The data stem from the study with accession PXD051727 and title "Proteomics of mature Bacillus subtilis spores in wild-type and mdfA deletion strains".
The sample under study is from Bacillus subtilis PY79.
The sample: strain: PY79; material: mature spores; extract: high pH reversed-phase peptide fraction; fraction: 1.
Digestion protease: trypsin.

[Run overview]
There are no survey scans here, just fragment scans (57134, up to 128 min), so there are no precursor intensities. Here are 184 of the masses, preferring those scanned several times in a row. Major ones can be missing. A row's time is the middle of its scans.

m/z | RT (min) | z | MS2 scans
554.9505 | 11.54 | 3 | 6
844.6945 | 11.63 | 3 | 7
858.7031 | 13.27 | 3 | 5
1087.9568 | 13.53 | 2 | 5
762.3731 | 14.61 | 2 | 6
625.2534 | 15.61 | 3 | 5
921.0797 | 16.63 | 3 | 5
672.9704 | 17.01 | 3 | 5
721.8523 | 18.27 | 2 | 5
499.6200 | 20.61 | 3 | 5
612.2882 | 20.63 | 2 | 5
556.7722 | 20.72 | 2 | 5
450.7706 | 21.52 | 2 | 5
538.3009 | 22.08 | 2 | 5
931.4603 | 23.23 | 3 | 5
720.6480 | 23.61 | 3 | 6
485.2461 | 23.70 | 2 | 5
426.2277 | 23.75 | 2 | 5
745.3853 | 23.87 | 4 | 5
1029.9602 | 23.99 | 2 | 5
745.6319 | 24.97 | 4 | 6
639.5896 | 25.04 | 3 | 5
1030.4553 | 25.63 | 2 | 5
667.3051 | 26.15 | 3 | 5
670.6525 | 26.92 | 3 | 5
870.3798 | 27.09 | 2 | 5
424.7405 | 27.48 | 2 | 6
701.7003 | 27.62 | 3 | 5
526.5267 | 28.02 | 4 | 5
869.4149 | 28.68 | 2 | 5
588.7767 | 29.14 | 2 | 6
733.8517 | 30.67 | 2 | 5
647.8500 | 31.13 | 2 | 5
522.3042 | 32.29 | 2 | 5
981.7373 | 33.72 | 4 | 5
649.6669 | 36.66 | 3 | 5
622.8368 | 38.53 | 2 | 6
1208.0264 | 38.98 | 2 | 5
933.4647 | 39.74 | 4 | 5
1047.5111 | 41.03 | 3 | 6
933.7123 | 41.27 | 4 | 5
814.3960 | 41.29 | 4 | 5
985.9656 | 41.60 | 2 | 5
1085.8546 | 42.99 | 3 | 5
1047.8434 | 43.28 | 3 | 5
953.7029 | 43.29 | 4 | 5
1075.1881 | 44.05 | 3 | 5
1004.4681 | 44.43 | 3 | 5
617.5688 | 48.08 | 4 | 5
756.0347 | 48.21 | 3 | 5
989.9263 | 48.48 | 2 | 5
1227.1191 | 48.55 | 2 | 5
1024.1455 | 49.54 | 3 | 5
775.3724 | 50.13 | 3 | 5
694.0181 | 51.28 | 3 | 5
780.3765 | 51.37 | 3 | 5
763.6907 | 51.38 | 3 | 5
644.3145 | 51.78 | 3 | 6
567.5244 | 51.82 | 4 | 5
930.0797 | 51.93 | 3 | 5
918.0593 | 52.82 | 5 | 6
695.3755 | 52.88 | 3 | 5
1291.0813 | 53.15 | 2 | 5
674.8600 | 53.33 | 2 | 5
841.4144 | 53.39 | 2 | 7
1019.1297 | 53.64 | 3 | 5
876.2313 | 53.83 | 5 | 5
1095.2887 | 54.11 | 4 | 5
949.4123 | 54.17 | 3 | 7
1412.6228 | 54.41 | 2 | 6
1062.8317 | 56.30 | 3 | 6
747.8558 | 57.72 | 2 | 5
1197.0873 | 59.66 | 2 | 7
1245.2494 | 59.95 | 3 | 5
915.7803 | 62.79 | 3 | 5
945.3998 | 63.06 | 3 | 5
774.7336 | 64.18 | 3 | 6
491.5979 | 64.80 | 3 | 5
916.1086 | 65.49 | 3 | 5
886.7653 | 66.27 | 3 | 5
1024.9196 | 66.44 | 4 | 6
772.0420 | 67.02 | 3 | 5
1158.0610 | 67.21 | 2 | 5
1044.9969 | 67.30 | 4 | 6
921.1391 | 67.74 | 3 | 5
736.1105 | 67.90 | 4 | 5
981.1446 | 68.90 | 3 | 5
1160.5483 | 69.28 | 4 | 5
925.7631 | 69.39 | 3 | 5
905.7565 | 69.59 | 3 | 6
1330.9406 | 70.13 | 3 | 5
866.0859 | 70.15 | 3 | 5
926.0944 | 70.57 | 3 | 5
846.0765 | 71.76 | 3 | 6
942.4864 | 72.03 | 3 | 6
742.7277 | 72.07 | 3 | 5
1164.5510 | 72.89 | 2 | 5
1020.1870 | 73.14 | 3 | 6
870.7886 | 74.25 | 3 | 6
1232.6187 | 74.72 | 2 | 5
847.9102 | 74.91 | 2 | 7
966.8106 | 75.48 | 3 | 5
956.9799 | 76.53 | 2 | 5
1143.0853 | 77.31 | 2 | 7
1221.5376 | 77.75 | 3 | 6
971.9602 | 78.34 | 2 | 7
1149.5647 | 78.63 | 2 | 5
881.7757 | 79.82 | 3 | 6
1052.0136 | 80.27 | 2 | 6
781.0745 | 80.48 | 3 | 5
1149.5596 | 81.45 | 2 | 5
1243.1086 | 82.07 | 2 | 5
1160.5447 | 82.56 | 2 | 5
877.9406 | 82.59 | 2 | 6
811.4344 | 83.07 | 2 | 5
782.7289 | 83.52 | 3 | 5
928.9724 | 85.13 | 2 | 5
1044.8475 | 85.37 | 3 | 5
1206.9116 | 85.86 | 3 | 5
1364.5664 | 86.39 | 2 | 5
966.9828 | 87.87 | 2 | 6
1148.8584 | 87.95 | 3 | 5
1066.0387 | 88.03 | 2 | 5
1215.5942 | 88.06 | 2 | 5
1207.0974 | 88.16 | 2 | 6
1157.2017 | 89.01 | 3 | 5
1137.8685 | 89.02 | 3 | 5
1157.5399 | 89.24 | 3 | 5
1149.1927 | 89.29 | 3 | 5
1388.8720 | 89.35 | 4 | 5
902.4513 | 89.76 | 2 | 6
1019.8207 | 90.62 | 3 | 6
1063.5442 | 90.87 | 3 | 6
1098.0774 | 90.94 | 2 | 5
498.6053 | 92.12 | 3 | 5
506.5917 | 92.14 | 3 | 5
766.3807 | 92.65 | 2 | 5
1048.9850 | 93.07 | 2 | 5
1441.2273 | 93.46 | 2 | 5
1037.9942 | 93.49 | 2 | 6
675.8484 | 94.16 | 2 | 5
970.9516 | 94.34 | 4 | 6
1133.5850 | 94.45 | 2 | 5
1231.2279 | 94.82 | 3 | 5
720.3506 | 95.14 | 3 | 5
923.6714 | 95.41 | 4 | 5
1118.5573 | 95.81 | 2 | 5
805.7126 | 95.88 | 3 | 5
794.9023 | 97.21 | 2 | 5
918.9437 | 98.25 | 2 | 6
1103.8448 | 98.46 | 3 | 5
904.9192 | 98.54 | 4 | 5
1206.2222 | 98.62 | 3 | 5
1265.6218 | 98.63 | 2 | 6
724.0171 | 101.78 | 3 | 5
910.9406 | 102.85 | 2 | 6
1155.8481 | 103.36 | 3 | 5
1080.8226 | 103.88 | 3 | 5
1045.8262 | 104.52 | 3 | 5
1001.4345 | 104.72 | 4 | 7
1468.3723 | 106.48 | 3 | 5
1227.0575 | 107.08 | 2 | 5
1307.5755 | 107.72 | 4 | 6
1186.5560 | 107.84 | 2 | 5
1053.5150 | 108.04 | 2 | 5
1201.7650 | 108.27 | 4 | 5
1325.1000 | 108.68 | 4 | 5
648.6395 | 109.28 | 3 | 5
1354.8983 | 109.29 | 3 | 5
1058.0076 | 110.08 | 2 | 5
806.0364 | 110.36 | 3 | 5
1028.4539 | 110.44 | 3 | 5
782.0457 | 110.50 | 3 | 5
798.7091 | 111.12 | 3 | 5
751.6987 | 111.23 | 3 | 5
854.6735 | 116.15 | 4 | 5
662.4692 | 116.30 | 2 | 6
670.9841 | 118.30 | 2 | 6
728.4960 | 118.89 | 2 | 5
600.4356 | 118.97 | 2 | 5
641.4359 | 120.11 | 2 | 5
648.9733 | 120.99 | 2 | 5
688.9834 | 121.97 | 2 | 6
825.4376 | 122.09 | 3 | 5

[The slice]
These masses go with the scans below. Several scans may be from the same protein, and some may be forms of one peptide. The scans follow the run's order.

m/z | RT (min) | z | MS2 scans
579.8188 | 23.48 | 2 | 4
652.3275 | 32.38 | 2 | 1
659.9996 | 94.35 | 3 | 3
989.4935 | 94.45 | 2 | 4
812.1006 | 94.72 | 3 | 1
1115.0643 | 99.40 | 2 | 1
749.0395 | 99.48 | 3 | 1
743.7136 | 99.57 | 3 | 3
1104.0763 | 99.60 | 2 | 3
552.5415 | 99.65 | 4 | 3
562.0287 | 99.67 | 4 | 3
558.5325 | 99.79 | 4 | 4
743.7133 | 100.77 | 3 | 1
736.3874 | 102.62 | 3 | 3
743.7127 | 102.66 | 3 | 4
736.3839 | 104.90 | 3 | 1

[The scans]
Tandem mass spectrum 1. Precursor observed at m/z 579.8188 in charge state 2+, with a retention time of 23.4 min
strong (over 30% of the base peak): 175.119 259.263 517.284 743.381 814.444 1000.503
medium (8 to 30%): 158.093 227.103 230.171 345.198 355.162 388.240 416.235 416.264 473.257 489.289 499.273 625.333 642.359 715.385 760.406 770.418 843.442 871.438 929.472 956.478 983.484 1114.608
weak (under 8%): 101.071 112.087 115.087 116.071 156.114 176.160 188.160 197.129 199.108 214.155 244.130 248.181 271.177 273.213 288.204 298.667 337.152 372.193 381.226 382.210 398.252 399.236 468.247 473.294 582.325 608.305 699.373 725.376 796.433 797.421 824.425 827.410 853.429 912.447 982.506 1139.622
ID: [TMT6plex]-DATPEQLR, 0.99
Protein: Protein CotJC (cotJC, Q45538)
Identified fragments: 101.071 is immonium Q; 112.087 is immonium R-NH3; 158.093 is y1-NH3; 175.119 is y1; 199.108 is internal-TP; 227.103 is internal-PE; 230.171 is intact tag; 271.177 is y2-NH3; 288.204 is y2; 337.152 is internal-PEQ-H2O; 345.198 is b1; 355.162 is internal-PEQ; 388.240 is a2; 398.252 is y3-H2O; 399.236 is y3-NH3; 416.235 is b2; 416.264 is y3; 468.247 is internal-PEQL; 489.289 is a3; 499.273 is b3-H2O; 517.284 is b3; 625.333 is y5-NH3; 642.359 is y5; 715.385 is a5; 743.381 is b5; 796.433 is y7-H2O; 797.421 is y7-NH3; 814.444 is y7; 843.442 is a6; 853.429 is b6-H2O; 871.438 is b6

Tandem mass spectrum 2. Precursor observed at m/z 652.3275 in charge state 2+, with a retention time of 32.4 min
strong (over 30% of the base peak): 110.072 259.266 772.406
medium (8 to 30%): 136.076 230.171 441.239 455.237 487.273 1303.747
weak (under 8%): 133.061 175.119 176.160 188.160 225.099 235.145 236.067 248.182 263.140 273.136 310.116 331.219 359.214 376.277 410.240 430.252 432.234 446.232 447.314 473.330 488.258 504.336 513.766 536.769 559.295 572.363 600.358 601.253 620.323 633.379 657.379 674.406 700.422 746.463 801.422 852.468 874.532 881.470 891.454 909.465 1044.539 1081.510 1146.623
ID: [TMT6plex]-EAGLGDHYVN, 0.99
Protein: Protein CotJC (cotJC, Q45538)
Identified fragments: 110.072 is immonium H; 133.061 is y1; 136.076 is immonium Y; 230.171 is intact tag; 235.145 is internal-YV-CO; 263.140 is internal-YV; 310.116 is internal-GDH; 331.219 is a1; 359.214 is b1; 430.252 is b2; 446.232 is b7-H2O++; 455.237 is b7++; 487.273 is b3; 536.769 is b8++; 572.363 is a4; 600.358 is b4; 657.379 is b5; 772.406 is b6; 881.470 is a7; 891.454 is b7-H2O; 909.465 is b7

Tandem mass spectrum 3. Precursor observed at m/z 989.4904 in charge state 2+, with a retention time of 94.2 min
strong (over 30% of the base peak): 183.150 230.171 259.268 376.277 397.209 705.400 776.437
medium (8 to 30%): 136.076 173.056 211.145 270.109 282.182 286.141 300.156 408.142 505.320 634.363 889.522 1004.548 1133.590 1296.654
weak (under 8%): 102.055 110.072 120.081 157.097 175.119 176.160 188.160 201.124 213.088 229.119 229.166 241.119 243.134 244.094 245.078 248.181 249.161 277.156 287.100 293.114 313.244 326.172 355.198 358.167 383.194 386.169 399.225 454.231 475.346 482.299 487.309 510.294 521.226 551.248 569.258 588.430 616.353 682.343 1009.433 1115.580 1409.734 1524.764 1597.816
ID: GDPIADLYEDIAAEEK[TMT6plex], 0.99
Protein: Protein CotJC (cotJC, Q45538)
Identified fragments: 102.055 is immonium E; 136.076 is immonium Y; 173.056 is b2; 183.150 is internal-PI-CO; 201.124 is internal-DL-CO; 211.145 is internal-PI; 213.088 is internal-DP; 229.119 is internal-DL; 230.171 is intact tag; 245.078 is internal-ED; 249.161 is internal-LY-CO; 270.109 is b3; 277.156 is internal-LY; 282.182 is internal-PIA; 293.114 is internal-YE; 300.156 is internal-IAD; 326.172 is internal-DPI; 355.198 is a4; 376.277 is y1; 383.194 is b4; 397.209 is internal-DPIA; 408.142 is internal-YED; 454.231 is b5; 487.309 is y2-H2O; 505.320 is y2; 510.294 is internal-PIADL; 521.226 is internal-DLYE; 551.248 is b6-H2O; 569.258 is b6; 616.353 is y3-H2O; 634.363 is y3; 682.343 is b7; 705.400 is y4; 776.437 is y5; 889.522 is y6; 1004.548 is y7; 1115.580 is y8-H2O; 1133.590 is y8; 1296.654 is y9; 1409.734 is y10; 1524.764 is y11

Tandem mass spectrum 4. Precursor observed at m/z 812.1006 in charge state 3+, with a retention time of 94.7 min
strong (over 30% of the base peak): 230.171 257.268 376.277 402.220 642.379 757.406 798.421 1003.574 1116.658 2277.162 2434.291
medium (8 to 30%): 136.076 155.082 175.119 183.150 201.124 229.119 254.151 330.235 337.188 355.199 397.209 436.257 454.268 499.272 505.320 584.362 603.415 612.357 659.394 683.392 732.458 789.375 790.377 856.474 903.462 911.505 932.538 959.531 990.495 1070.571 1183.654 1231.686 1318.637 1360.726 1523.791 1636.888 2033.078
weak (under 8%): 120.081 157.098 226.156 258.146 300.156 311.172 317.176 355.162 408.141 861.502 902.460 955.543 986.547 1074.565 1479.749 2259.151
ID: [TMT6plex]-GDPIADLYEDIAAEEK[TMT6plex]AR, 0.99
Protein: Protein CotJC (cotJC, Q45538)
Identified fragments: 136.076 is immonium Y; 175.119 is y1; 230.171 is intact tag; 300.156 is internal-IAD; 397.209 is internal-DPIA; 402.220 is b2; 408.141 is internal-YED; 499.272 is b3; 584.362 is a4; 603.415 is y3; 612.357 is b4; 683.392 is b5; 732.458 is y4; 798.421 is b6; 861.502 is y5; 903.462 is y14-NH3++; 911.505 is b7; 932.538 is y6; 986.547 is y7-NH3; 1003.574 is y7; 1074.565 is b8; 1116.658 is y8; 1231.686 is y9; 1318.637 is b10; 1360.726 is y10; 1523.791 is y11; 1636.888 is y12; 2033.078 is y16; 2434.291 is prec

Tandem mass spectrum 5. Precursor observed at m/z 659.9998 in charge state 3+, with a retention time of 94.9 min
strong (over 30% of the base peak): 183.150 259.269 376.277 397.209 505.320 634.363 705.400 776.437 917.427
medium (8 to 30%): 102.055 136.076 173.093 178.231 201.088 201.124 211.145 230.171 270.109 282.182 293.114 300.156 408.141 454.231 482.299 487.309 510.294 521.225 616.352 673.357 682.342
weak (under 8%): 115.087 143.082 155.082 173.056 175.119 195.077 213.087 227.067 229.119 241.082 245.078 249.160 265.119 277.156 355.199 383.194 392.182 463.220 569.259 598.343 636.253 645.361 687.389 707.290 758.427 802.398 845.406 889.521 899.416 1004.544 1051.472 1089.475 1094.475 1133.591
The same neutral mass as scan 3, at another charge. Shared peaks include that scan's y1, y2, y3, y4, y5, y6, y7 and y8.
ID: GDPIADLYEDIAAEEK[TMT6plex], 0.99
Protein: Protein CotJC (cotJC, Q45538)
Identified fragments: 102.055 is immonium E; 115.087 is internal-AA-CO; 136.076 is immonium Y; 143.082 is internal-AA; 173.056 is b2; 173.093 is internal-AE-CO; 183.150 is internal-PI-CO; 201.088 is internal-AE; 201.124 is internal-DL-CO; 211.145 is internal-PI; 213.087 is internal-DP; 227.067 is internal-ED-H2O; 229.119 is internal-DL; 230.171 is intact tag; 245.078 is internal-ED; 249.160 is internal-LY-CO; 265.119 is internal-YE-CO; 270.109 is b3; 277.156 is internal-LY; 282.182 is internal-PIA; 293.114 is internal-YE; 300.156 is internal-IAD; 355.199 is a4; 376.277 is y1; 383.194 is b4; 392.182 is internal-DLY; 397.209 is internal-DPIA; 408.141 is internal-YED; 454.231 is b5; 463.220 is internal-ADLY; 487.309 is y2-H2O; 505.320 is y2; 510.294 is internal-PIADL; 521.225 is internal-DLYE; 569.259 is b6; 616.352 is y3-H2O; 634.363 is y3; 673.357 is internal-PIADLY; 682.342 is b7; 687.389 is y4-H2O; 705.400 is y4; 758.427 is y5-H2O; 776.437 is y5; 845.406 is b8; 889.521 is y6; 1004.544 is y7; 1089.475 is b10; 1133.591 is y8

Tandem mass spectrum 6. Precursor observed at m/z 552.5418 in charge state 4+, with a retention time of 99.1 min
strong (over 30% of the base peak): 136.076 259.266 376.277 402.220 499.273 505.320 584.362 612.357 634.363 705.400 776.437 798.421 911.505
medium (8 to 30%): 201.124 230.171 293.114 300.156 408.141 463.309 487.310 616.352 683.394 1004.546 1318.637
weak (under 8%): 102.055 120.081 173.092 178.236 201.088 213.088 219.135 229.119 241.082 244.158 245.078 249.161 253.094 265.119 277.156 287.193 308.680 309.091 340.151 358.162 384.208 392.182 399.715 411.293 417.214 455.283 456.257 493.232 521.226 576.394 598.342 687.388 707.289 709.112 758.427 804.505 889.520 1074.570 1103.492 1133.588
Relative to scan 5, this peptide measures about 229.16 Da heavier. Shared peaks include scan 5's y1, y2, y3, y4, y5, y6, y7 and y8. Shifted by that mass: that scan's b2 to 402.220, b3 to 499.273, b4 to 612.357, b5 to 683.394, b6 to 798.421.
ID: [TMT6plex]-GDPIADLYEDIAAEEK[TMT6plex], 0.99
Protein: Protein CotJC (cotJC, Q45538)
Identified fragments: 102.055 is immonium E; 136.076 is immonium Y; 173.092 is internal-AE-CO; 201.088 is internal-AE; 201.124 is internal-DL-CO; 213.088 is internal-DP; 229.119 is internal-DL; 230.171 is intact tag; 244.158 is y2-H2O++; 245.078 is internal-ED; 249.161 is internal-LY-CO; 265.119 is internal-YE-CO; 277.156 is internal-LY; 287.193 is b1; 293.114 is internal-YE; 300.156 is internal-IAD; 308.680 is y3-H2O++; 340.151 is internal-EDI-H2O; 358.162 is internal-EDI; 376.277 is y1; 384.208 is b2-H2O; 392.182 is internal-DLY; 402.220 is b2; 408.141 is internal-YED; 487.310 is y2-H2O; 499.273 is b3; 505.320 is y2; 521.226 is internal-DLYE; 584.362 is a4; 612.357 is b4; 616.352 is y3-H2O; 634.363 is y3; 683.394 is b5; 687.388 is y4-H2O; 705.400 is y4; 758.427 is y5-H2O; 776.437 is y5; 798.421 is b6; 889.520 is y6; 911.505 is b7; 1004.546 is y7; 1074.570 is b8; 1133.588 is y8; 1318.637 is b10

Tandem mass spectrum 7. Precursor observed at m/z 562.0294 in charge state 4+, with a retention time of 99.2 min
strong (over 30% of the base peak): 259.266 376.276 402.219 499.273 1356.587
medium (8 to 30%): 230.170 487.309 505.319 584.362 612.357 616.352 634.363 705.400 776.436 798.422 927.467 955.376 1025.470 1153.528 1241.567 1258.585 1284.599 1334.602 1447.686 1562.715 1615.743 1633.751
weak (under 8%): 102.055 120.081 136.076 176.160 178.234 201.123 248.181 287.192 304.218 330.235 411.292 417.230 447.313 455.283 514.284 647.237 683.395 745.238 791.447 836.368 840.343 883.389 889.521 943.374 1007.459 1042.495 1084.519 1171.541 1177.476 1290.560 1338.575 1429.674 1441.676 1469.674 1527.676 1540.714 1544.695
Against scan 6, this peptide measures about 37.95 Da heavier. The peaks in common include that scan's b5, b6, y1, y2, y3, y4, y5 and y6. Moved by the same mass: that scan's b10 to 1356.587, y8 to 1171.541.
ID: [TMT6plex]-GDPIADLYEDIAAEEK[TMT6plex], carrying a calcium ion in place of two protons (+37.947 Da) at an undetermined site, 0.90
Protein: Protein CotJC (cotJC, Q45538)
Identified fragments: 102.055 is immonium E; 136.076 is immonium Y; 230.170 is intact tag; 287.192 is b1; 376.276 is y1; 402.219 is b2; 487.309 is y2-H2O; 499.273 is b3; 505.319 is y2; 584.362 is a4; 612.357 is b4; 616.352 is y3-H2O; 634.363 is y3; 683.395 is b5; 705.400 is y4; 776.436 is y5; 798.422 is b6; 889.521 is y6; 1153.528 is y8-H2O; 1171.541 is y8; 1241.567 is b9; 1334.602 is y9; 1338.575 is b10-H2O; 1356.587 is b10; 1429.674 is y10-H2O; 1441.676 is a11; 1447.686 is y10; 1469.674 is b11; 1540.714 is b12; 1544.695 is y11-H2O; 1562.715 is y11; 1615.743 is y12-H2O; 1633.751 is y12

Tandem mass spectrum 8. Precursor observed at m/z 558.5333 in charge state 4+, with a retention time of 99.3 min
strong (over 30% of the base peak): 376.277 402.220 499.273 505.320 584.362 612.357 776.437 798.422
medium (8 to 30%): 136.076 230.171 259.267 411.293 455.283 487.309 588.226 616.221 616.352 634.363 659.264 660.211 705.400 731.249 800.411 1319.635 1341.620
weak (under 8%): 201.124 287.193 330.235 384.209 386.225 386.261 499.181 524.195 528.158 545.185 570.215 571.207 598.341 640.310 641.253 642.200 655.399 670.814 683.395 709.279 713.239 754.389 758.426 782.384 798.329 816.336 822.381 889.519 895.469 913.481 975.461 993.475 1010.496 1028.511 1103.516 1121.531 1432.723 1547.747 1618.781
Relative to scan 6, the neutral mass is about 23.97 Da heavier. Recurring here: scan 6's b5, b6, y1, y2, y3, y4, y5 and y6. Moved by the same mass: scan 6's y7 to 1028.511.
ID: [TMT6plex]-GDPIADLYEDIAAEEK[TMT6plex] with an aluminium ion in place of three protons (+23.958 Da) (unlocalised), 0.90
Protein: Protein CotJC (cotJC, Q45538)
Identified fragments: 136.076 is immonium Y; 230.171 is intact tag; 287.193 is b1; 376.277 is y1; 384.209 is b2-H2O; 402.220 is b2; 487.309 is y2-H2O; 499.273 is b3; 505.320 is y2; 545.185 is internal-LYED[Cation:Al]; 584.362 is a4; 612.357 is b4; 616.352 is y3-H2O; 634.363 is y3; 655.399 is a5; 683.395 is b5; 705.400 is y4; 758.426 is y5-H2O; 776.437 is y5; 798.422 is b6; 889.519 is y6; 1010.496 is y7-H2O; 1028.511 is y7

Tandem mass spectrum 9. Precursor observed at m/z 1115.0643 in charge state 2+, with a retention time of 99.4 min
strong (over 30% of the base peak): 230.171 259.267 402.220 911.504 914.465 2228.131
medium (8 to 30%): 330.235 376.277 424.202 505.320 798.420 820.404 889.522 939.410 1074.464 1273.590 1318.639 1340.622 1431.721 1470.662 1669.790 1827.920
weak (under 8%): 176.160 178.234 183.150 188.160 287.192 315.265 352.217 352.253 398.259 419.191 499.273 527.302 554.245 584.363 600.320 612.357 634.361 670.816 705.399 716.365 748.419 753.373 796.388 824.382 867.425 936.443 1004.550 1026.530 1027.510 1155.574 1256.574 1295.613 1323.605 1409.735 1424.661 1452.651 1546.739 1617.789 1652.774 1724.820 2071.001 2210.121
ID: no confident match

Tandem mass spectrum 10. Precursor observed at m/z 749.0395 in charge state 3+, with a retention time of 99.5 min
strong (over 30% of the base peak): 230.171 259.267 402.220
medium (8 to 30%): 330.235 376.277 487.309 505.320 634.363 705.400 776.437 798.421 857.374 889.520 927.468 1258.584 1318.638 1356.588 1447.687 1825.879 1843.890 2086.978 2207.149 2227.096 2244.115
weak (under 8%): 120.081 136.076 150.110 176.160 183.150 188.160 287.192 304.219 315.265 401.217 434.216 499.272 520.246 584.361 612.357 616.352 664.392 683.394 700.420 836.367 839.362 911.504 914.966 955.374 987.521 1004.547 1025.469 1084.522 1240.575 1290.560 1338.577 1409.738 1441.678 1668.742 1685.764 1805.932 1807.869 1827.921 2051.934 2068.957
ID: unknown

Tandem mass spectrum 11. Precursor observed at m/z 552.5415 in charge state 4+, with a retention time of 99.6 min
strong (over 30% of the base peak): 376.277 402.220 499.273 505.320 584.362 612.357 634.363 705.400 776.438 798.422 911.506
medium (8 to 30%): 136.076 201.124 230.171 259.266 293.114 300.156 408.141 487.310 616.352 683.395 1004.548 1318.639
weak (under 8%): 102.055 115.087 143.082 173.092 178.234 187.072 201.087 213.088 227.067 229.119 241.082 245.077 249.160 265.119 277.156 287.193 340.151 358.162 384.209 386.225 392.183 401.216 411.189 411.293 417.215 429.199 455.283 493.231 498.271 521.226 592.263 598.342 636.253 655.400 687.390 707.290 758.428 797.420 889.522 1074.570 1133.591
Same precursor as scan 6. Shared peaks include that scan's y1, y2, y3, y4, y5, y6, y7 and y8.
ID: [TMT6plex]-GDPIADLYEDIAAEEK[TMT6plex], 0.99
Protein: Protein CotJC (cotJC, Q45538)
Identified fragments: 102.055 is immonium E; 115.087 is internal-AA-CO; 136.076 is immonium Y; 143.082 is internal-AA; 173.092 is internal-AE-CO; 187.072 is internal-AD; 201.087 is internal-AE; 201.124 is internal-DL-CO; 213.088 is internal-DP; 227.067 is internal-ED-H2O; 229.119 is internal-DL; 230.171 is intact tag; 245.077 is internal-ED; 249.160 is internal-LY-CO; 265.119 is internal-YE-CO; 277.156 is internal-LY; 287.193 is b1; 293.114 is internal-YE; 300.156 is internal-IAD; 340.151 is internal-EDI-H2O; 358.162 is internal-EDI; 376.277 is y1; 384.209 is b2-H2O; 392.183 is internal-DLY; 402.220 is b2; 408.141 is internal-YED; 429.199 is internal-EDIA; 487.310 is y2-H2O; 499.273 is b3; 505.320 is y2; 521.226 is internal-DLYE; 584.362 is a4; 612.357 is b4; 616.352 is y3-H2O; 634.363 is y3; 655.400 is a5; 683.395 is b5; 687.390 is y4-H2O; 705.400 is y4; 758.428 is y5-H2O; 776.438 is y5; 798.422 is b6; 889.522 is y6; 911.506 is b7; 1004.548 is y7; 1074.570 is b8; 1133.591 is y8; 1318.639 is b10

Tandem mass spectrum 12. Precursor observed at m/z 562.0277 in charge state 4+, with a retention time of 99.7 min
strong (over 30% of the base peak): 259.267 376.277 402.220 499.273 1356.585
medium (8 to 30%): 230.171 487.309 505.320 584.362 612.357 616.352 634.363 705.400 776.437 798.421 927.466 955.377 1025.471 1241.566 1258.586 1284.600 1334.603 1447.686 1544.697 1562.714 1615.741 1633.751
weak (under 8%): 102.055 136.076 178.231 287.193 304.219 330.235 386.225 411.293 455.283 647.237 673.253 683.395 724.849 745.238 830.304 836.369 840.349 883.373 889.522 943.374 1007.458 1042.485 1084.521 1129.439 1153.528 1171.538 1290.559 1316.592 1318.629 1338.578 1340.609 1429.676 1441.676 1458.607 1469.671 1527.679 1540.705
Same precursor as scan 7. A modification may sit on another residue here, which would move the fragments between the two sites. The peaks in common include that scan's y4, y5, y6, y8, y9, y10, y11 and y12.
ID: [TMT6plex]-GDPIADLYEDIAAEEK[TMT6plex], carrying a calcium ion in place of two protons (+37.947 Da) at an undetermined site, 0.90
Protein: Protein CotJC (cotJC, Q45538)
Identified fragments: 102.055 is immonium E; 136.076 is immonium Y; 230.171 is intact tag; 287.193 is b1; 376.277 is y1; 402.220 is b2; 487.309 is y2-H2O; 499.273 is b3; 505.320 is y2; 584.362 is a4; 612.357 is b4; 616.352 is y3-H2O; 634.363 is y3; 683.395 is b5; 705.400 is y4; 776.437 is y5; 798.421 is b6; 889.522 is y6; 1025.471 is y7-NH3; 1153.528 is y8-H2O; 1171.538 is y8; 1316.592 is y9-H2O; 1334.603 is y9; 1338.578 is b10-H2O; 1356.585 is b10; 1429.676 is y10-H2O; 1441.676 is a11; 1447.686 is y10; 1469.671 is b11; 1540.705 is b12; 1544.697 is y11-H2O; 1562.714 is y11; 1615.741 is y12-H2O; 1633.751 is y12

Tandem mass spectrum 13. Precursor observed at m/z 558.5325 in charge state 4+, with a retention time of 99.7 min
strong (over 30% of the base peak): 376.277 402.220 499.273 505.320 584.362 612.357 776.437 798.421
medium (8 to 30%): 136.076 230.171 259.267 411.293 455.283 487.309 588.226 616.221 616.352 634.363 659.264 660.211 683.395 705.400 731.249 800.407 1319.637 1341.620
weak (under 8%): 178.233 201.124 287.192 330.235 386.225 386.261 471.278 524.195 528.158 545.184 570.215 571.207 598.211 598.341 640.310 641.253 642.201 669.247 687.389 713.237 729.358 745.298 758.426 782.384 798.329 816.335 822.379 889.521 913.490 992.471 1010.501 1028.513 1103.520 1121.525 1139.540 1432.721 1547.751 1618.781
ID: unknown

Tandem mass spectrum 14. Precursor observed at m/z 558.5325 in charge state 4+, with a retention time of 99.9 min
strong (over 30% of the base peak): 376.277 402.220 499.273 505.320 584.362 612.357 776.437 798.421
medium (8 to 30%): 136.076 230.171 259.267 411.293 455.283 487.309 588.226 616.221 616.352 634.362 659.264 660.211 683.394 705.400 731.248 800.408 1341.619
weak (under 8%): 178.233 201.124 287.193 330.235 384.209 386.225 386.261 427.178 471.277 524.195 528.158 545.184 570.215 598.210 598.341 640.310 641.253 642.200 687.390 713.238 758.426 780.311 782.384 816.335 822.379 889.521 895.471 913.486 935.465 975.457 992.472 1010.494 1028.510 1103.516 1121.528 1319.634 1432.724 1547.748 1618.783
ID: unknown

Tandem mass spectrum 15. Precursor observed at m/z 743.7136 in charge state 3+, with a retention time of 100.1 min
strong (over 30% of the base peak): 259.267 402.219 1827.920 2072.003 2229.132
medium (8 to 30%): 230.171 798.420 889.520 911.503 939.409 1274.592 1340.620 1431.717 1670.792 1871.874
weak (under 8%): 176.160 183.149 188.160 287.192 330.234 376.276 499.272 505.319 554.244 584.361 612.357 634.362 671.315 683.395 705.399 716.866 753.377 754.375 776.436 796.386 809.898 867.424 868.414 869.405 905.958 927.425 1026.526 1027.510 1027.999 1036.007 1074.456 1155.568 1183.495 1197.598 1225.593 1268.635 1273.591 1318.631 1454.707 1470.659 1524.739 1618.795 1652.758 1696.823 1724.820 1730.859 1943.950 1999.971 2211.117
Against scan 6, this peptide measures about 21.98 Da heavier. Shared peaks include that scan's b6, b7, y1, y2, y3, y4, y5 and y6. Moved by the same mass: that scan's b10 to 1340.620, y7 to 1026.526, y8 to 1155.568.
ID: [TMT6plex]-GDPIADLYEDIAAEEK[TMT6plex] + a sodium ion in place of a proton (+21.982 Da) (site open), 0.90
Protein: Protein CotJC (cotJC, Q45538)
Identified fragments: 230.171 is intact tag; 287.192 is b1; 376.276 is y1; 402.219 is b2; 499.272 is b3; 505.319 is y2; 584.361 is a4; 612.357 is b4; 634.362 is y3; 683.395 is b5; 705.399 is y4; 776.436 is y5; 798.420 is b6; 889.520 is y6; 905.958 is y14-NH3++; 911.503 is b7; 1026.526 is y7; 1155.568 is y8; 1318.631 is y9; 1340.620 is b10; 1431.717 is y10; 1524.739 is b12; 1696.823 is a14; 1724.820 is b14; 1730.859 is y13; 1827.920 is y14; 2229.132 is prec

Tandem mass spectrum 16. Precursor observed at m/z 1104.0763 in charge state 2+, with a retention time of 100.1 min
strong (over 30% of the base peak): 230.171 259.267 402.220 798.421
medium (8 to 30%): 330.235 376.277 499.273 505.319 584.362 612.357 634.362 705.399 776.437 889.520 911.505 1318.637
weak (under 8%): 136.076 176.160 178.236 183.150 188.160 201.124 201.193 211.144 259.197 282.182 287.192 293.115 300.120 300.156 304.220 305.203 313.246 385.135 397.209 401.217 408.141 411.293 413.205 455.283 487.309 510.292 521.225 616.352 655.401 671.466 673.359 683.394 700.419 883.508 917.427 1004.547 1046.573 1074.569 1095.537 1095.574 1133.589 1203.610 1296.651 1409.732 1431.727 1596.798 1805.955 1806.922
Same neutral mass as scan 6, in a different charge state. Recurring here: scan 6's y1, y2, y3, y4, y5, y6, y7 and y8.
ID: [TMT6plex]-GDPIADLYEDIAAEEK[TMT6plex], 0.99
Protein: Protein CotJC (cotJC, Q45538)
Identified fragments: 136.076 is immonium Y; 183.150 is internal-PI-CO; 211.144 is internal-PI; 230.171 is intact tag; 259.197 is a1; 282.182 is internal-PIA; 287.192 is b1; 293.115 is internal-YE; 300.156 is internal-IAD; 376.277 is y1; 397.209 is internal-DPIA; 402.220 is b2; 408.141 is internal-YED; 487.309 is y2-H2O; 499.273 is b3; 505.319 is y2; 510.292 is internal-PIADL; 521.225 is internal-DLYE; 584.362 is a4; 612.357 is b4; 616.352 is y3-H2O; 634.362 is y3; 655.401 is a5; 673.359 is internal-PIADLY; 683.394 is b5; 705.399 is y4; 776.437 is y5; 798.421 is b6; 883.508 is a7; 889.520 is y6; 911.505 is b7; 1004.547 is y7; 1046.573 is a8; 1074.569 is b8; 1095.574 is prec-NH3++; 1133.589 is y8; 1203.610 is b9; 1296.651 is y9; 1318.637 is b10; 1409.732 is y10; 1431.727 is b11; 1805.955 is y14

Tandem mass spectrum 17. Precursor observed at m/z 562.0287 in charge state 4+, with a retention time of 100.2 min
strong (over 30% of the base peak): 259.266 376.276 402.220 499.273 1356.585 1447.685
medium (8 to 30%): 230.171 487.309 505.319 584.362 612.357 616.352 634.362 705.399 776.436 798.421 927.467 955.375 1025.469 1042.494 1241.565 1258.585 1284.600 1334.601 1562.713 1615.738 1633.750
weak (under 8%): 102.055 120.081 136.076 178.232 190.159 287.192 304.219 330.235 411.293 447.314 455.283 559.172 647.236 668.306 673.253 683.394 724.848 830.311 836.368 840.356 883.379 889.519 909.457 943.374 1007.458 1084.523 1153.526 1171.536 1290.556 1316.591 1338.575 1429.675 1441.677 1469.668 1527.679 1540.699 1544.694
Same precursor as scan 7. A modification may sit on another residue here, which would move the fragments between the two sites. The peaks in common include scan 7's y4, y5, y6, y8, y9, y10, y11 and y12.
ID: [TMT6plex]-GDPIADLYEDIAAEEK[TMT6plex], carrying a calcium ion in place of two protons (+37.947 Da) at an undetermined site, 0.90
Protein: Protein CotJC (cotJC, Q45538)
Identified fragments: 102.055 is immonium E; 136.076 is immonium Y; 230.171 is intact tag; 287.192 is b1; 376.276 is y1; 402.220 is b2; 487.309 is y2-H2O; 499.273 is b3; 505.319 is y2; 559.172 is internal-LYED[Cation:Ca]; 584.362 is a4; 612.357 is b4; 616.352 is y3-H2O; 634.362 is y3; 683.394 is b5; 705.399 is y4; 776.436 is y5; 798.421 is b6; 889.519 is y6; 1025.469 is y7-NH3; 1042.494 is y7; 1153.526 is y8-H2O; 1171.536 is y8; 1316.591 is y9-H2O; 1334.601 is y9; 1338.575 is b10-H2O; 1356.585 is b10; 1429.675 is y10-H2O; 1441.677 is a11; 1447.685 is y10; 1469.668 is b11; 1540.699 is b12; 1544.694 is y11-H2O; 1562.713 is y11; 1615.738 is y12-H2O; 1633.750 is y12

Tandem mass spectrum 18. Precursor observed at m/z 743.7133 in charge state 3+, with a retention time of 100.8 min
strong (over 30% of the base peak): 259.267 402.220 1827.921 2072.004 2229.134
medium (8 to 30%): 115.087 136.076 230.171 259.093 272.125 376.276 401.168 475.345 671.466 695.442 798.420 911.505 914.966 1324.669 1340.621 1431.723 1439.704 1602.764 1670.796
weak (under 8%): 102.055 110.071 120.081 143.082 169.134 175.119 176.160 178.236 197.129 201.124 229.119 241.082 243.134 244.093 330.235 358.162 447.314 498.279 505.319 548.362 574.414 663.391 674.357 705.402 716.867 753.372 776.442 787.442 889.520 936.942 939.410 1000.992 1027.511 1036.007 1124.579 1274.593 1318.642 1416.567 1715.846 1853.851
The same precursor as scan 15. A modification may sit on another residue here, which would move the fragments between the two sites. The peaks in common include scan 15's y1, y2, y4, y5, y6, y9, y10 and y14.
ID: [TMT6plex]-GDPIADLYEDIAAEEK[TMT6plex] with a sodium ion in place of a proton (+21.982 Da) (unlocalised), 0.90
Protein: Protein CotJC (cotJC, Q45538)
Identified fragments: 102.055 is immonium E; 136.076 is immonium Y; 230.171 is intact tag; 272.125 is internal-AAE; 376.276 is y1; 401.168 is internal-AAEE; 402.220 is b2; 505.319 is y2; 705.402 is y4; 776.442 is y5; 798.420 is b6; 889.520 is y6; 911.505 is b7; 1318.642 is y9; 1340.621 is b10; 1431.723 is y10; 1827.921 is y14; 1853.851 is b15; 2229.134 is prec

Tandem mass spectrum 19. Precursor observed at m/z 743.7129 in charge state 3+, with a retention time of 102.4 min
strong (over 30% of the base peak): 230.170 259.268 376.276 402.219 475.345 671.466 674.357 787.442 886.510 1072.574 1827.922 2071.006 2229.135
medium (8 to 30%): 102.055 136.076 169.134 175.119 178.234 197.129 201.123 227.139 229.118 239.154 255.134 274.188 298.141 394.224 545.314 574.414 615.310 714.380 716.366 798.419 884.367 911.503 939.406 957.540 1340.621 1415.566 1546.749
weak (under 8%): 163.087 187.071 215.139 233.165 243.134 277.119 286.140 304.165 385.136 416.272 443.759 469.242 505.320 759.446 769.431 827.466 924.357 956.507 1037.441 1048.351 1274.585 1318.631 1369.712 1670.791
ID: [TMT6plex]-GDPIADLYEDIAAEEK[TMT6plex] with a sodium ion in place of a proton (+21.982 Da) (unlocalised), 0.40; else something unlisted, 0.60
Protein: Protein CotJC (cotJC, Q45538), if the peptide is right
Identified fragments: 102.055 is immonium E; 136.076 is immonium Y; 230.170 is intact tag; 376.276 is y1; 402.219 is b2; 505.320 is y2; 716.366 is y10++; 798.419 is b6; 911.503 is b7; 1318.631 is y9; 1340.621 is b10; 1546.749 is y11; 1827.922 is y14; 2229.135 is prec

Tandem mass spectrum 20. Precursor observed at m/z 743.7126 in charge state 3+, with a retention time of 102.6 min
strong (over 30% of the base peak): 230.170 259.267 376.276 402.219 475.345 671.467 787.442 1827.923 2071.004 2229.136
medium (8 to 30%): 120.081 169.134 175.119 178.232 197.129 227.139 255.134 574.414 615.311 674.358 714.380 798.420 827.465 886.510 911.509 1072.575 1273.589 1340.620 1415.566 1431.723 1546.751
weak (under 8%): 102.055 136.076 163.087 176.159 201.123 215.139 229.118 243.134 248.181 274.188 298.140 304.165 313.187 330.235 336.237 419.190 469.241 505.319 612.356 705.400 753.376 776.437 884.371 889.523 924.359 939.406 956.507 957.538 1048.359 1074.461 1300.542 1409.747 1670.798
The same precursor as scan 18, but 2 min later. A modification may sit on another residue here, which would move the fragments between the two sites. Recurring here: scan 18's b10, y1, y2, y4, y5, y6, y10 and y14.
ID: [TMT6plex]-GDPIADLYEDIAAEEK[TMT6plex] with a sodium ion in place of a proton (+21.982 Da); the site is not settled, 0.90
Protein: Protein CotJC (cotJC, Q45538)
Identified fragments: 102.055 is immonium E; 136.076 is immonium Y; 230.170 is intact tag; 376.276 is y1; 402.219 is b2; 505.319 is y2; 612.356 is b4; 705.400 is y4; 776.437 is y5; 798.420 is b6; 889.523 is y6; 911.509 is b7; 1340.620 is b10; 1431.723 is y10; 1546.751 is y11; 1827.923 is y14; 2229.136 is prec

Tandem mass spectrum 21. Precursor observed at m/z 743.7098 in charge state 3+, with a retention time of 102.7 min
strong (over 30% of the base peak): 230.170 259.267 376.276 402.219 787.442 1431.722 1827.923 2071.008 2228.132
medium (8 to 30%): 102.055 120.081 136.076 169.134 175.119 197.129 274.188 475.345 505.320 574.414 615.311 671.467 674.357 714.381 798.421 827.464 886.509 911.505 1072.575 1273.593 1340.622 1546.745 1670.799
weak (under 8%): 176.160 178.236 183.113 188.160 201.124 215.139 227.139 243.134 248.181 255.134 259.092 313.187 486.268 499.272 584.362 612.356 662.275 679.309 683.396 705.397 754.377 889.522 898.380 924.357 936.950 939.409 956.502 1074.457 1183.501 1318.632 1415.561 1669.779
ID: no peptide assigned

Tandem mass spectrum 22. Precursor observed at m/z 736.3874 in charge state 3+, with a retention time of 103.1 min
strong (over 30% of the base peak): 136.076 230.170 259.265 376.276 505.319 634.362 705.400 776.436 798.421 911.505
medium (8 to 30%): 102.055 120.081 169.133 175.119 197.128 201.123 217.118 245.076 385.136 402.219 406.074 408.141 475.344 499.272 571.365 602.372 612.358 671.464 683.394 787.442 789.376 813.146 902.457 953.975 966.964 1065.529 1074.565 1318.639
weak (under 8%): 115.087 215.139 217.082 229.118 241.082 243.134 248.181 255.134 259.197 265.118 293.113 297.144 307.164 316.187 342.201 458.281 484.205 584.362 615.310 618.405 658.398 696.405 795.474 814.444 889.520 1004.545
Same neutral mass as scan 6, in a different charge state, but 4 min later. Recurring here: that scan's b10, y1, y2, y3, y4, y5, y6 and y7.
ID: [TMT6plex]-GDPIADLYEDIAAEEK[TMT6plex], 0.99
Protein: Protein CotJC (cotJC, Q45538)
Identified fragments: 102.055 is immonium E; 136.076 is immonium Y; 201.123 is internal-DL-CO; 217.082 is internal-ED-CO; 229.118 is internal-DL; 230.170 is intact tag; 245.076 is internal-ED; 259.197 is a1; 265.118 is internal-YE-CO; 293.113 is internal-YE; 376.276 is y1; 402.219 is b2; 408.141 is internal-YED; 499.272 is b3; 505.319 is y2; 584.362 is a4; 612.358 is b4; 634.362 is y3; 683.394 is b5; 705.400 is y4; 776.436 is y5; 798.421 is b6; 889.520 is y6; 911.505 is b7; 1004.545 is y7; 1074.565 is b8; 1318.639 is b10

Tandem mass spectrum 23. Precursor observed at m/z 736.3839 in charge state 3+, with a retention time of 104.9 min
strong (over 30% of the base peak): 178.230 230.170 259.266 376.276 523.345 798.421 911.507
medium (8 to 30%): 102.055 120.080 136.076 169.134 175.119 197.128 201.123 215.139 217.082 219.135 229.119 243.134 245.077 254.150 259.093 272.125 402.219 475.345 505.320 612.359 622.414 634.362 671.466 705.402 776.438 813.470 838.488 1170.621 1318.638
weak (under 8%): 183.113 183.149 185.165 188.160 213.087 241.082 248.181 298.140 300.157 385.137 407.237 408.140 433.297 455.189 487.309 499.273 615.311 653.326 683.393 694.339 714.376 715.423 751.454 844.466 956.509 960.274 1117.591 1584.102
The same neutral mass as scan 11, at another charge, but 5 min later. Recurring here: that scan's b6, b7, b10, y1, y2, y3, y4 and y5.
ID: [TMT6plex]-GDPIADLYEDIAAEEK[TMT6plex], 0.99
Protein: Protein CotJC (cotJC, Q45538)
Identified fragments: 102.055 is immonium E; 136.076 is immonium Y; 230.170 is intact tag; 272.125 is internal-AAE; 300.157 is internal-IAD; 376.276 is y1; 402.219 is b2; 408.140 is internal-YED; 487.309 is y2-H2O; 499.273 is b3; 505.320 is y2; 612.359 is b4; 634.362 is y3; 683.393 is b5; 705.402 is y4; 776.438 is y5; 798.421 is b6; 911.507 is b7; 1318.638 is b10

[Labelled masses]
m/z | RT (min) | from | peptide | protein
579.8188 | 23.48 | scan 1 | [TMT6plex]-DATPEQLR | cotJC
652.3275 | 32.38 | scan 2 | [TMT6plex]-EAGLGDHYVN | cotJC
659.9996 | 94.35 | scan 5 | GDPIADLYEDIAAEEK[TMT6plex] | cotJC
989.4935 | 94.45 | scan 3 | GDPIADLYEDIAAEEK[TMT6plex] | cotJC
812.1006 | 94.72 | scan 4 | [TMT6plex]-GDPIADLYEDIAAEEK[TMT6plex]AR | cotJC
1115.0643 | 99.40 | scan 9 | unlabelled | -
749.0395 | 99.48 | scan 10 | unlabelled | -
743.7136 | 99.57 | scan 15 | [TMT6plex]-GDPIADLYEDIAAEEK[TMT6plex] with a sodium ion in place of a proton (+21.982 Da) (unlocalised) | cotJC
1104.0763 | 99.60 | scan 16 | [TMT6plex]-GDPIADLYEDIAAEEK[TMT6plex] | cotJC
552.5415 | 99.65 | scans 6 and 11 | [TMT6plex]-GDPIADLYEDIAAEEK[TMT6plex] | cotJC
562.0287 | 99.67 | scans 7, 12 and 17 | [TMT6plex]-GDPIADLYEDIAAEEK[TMT6plex] and a calcium ion in place of two protons (+37.947 Da), position not fixed by the fragments | cotJC
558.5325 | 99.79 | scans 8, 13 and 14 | [TMT6plex]-GDPIADLYEDIAAEEK[TMT6plex] with an aluminium ion in place of three protons (+23.958 Da); the site is not settled | cotJC
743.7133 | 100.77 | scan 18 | [TMT6plex]-GDPIADLYEDIAAEEK[TMT6plex], carrying a sodium ion in place of a proton (+21.982 Da) at an undetermined site | cotJC
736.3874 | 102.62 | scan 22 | [TMT6plex]-GDPIADLYEDIAAEEK[TMT6plex] | cotJC
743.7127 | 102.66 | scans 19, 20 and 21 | [TMT6plex]-GDPIADLYEDIAAEEK[TMT6plex] plus a sodium ion in place of a proton (+21.982 Da), site not determined | cotJC
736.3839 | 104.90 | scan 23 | [TMT6plex]-GDPIADLYEDIAAEEK[TMT6plex] | cotJC

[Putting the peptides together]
- Scans 1, 2, 3, 4, 5, 6, 7, 8, 11, 12, 15, 16, 17, 18, 20, 22 and 23: 4 peptides of Protein CotJC (cotJC, Q45538). These scans cover residues 81-98 and 122-139 of its 189 residues. Scan 19 may belong here too.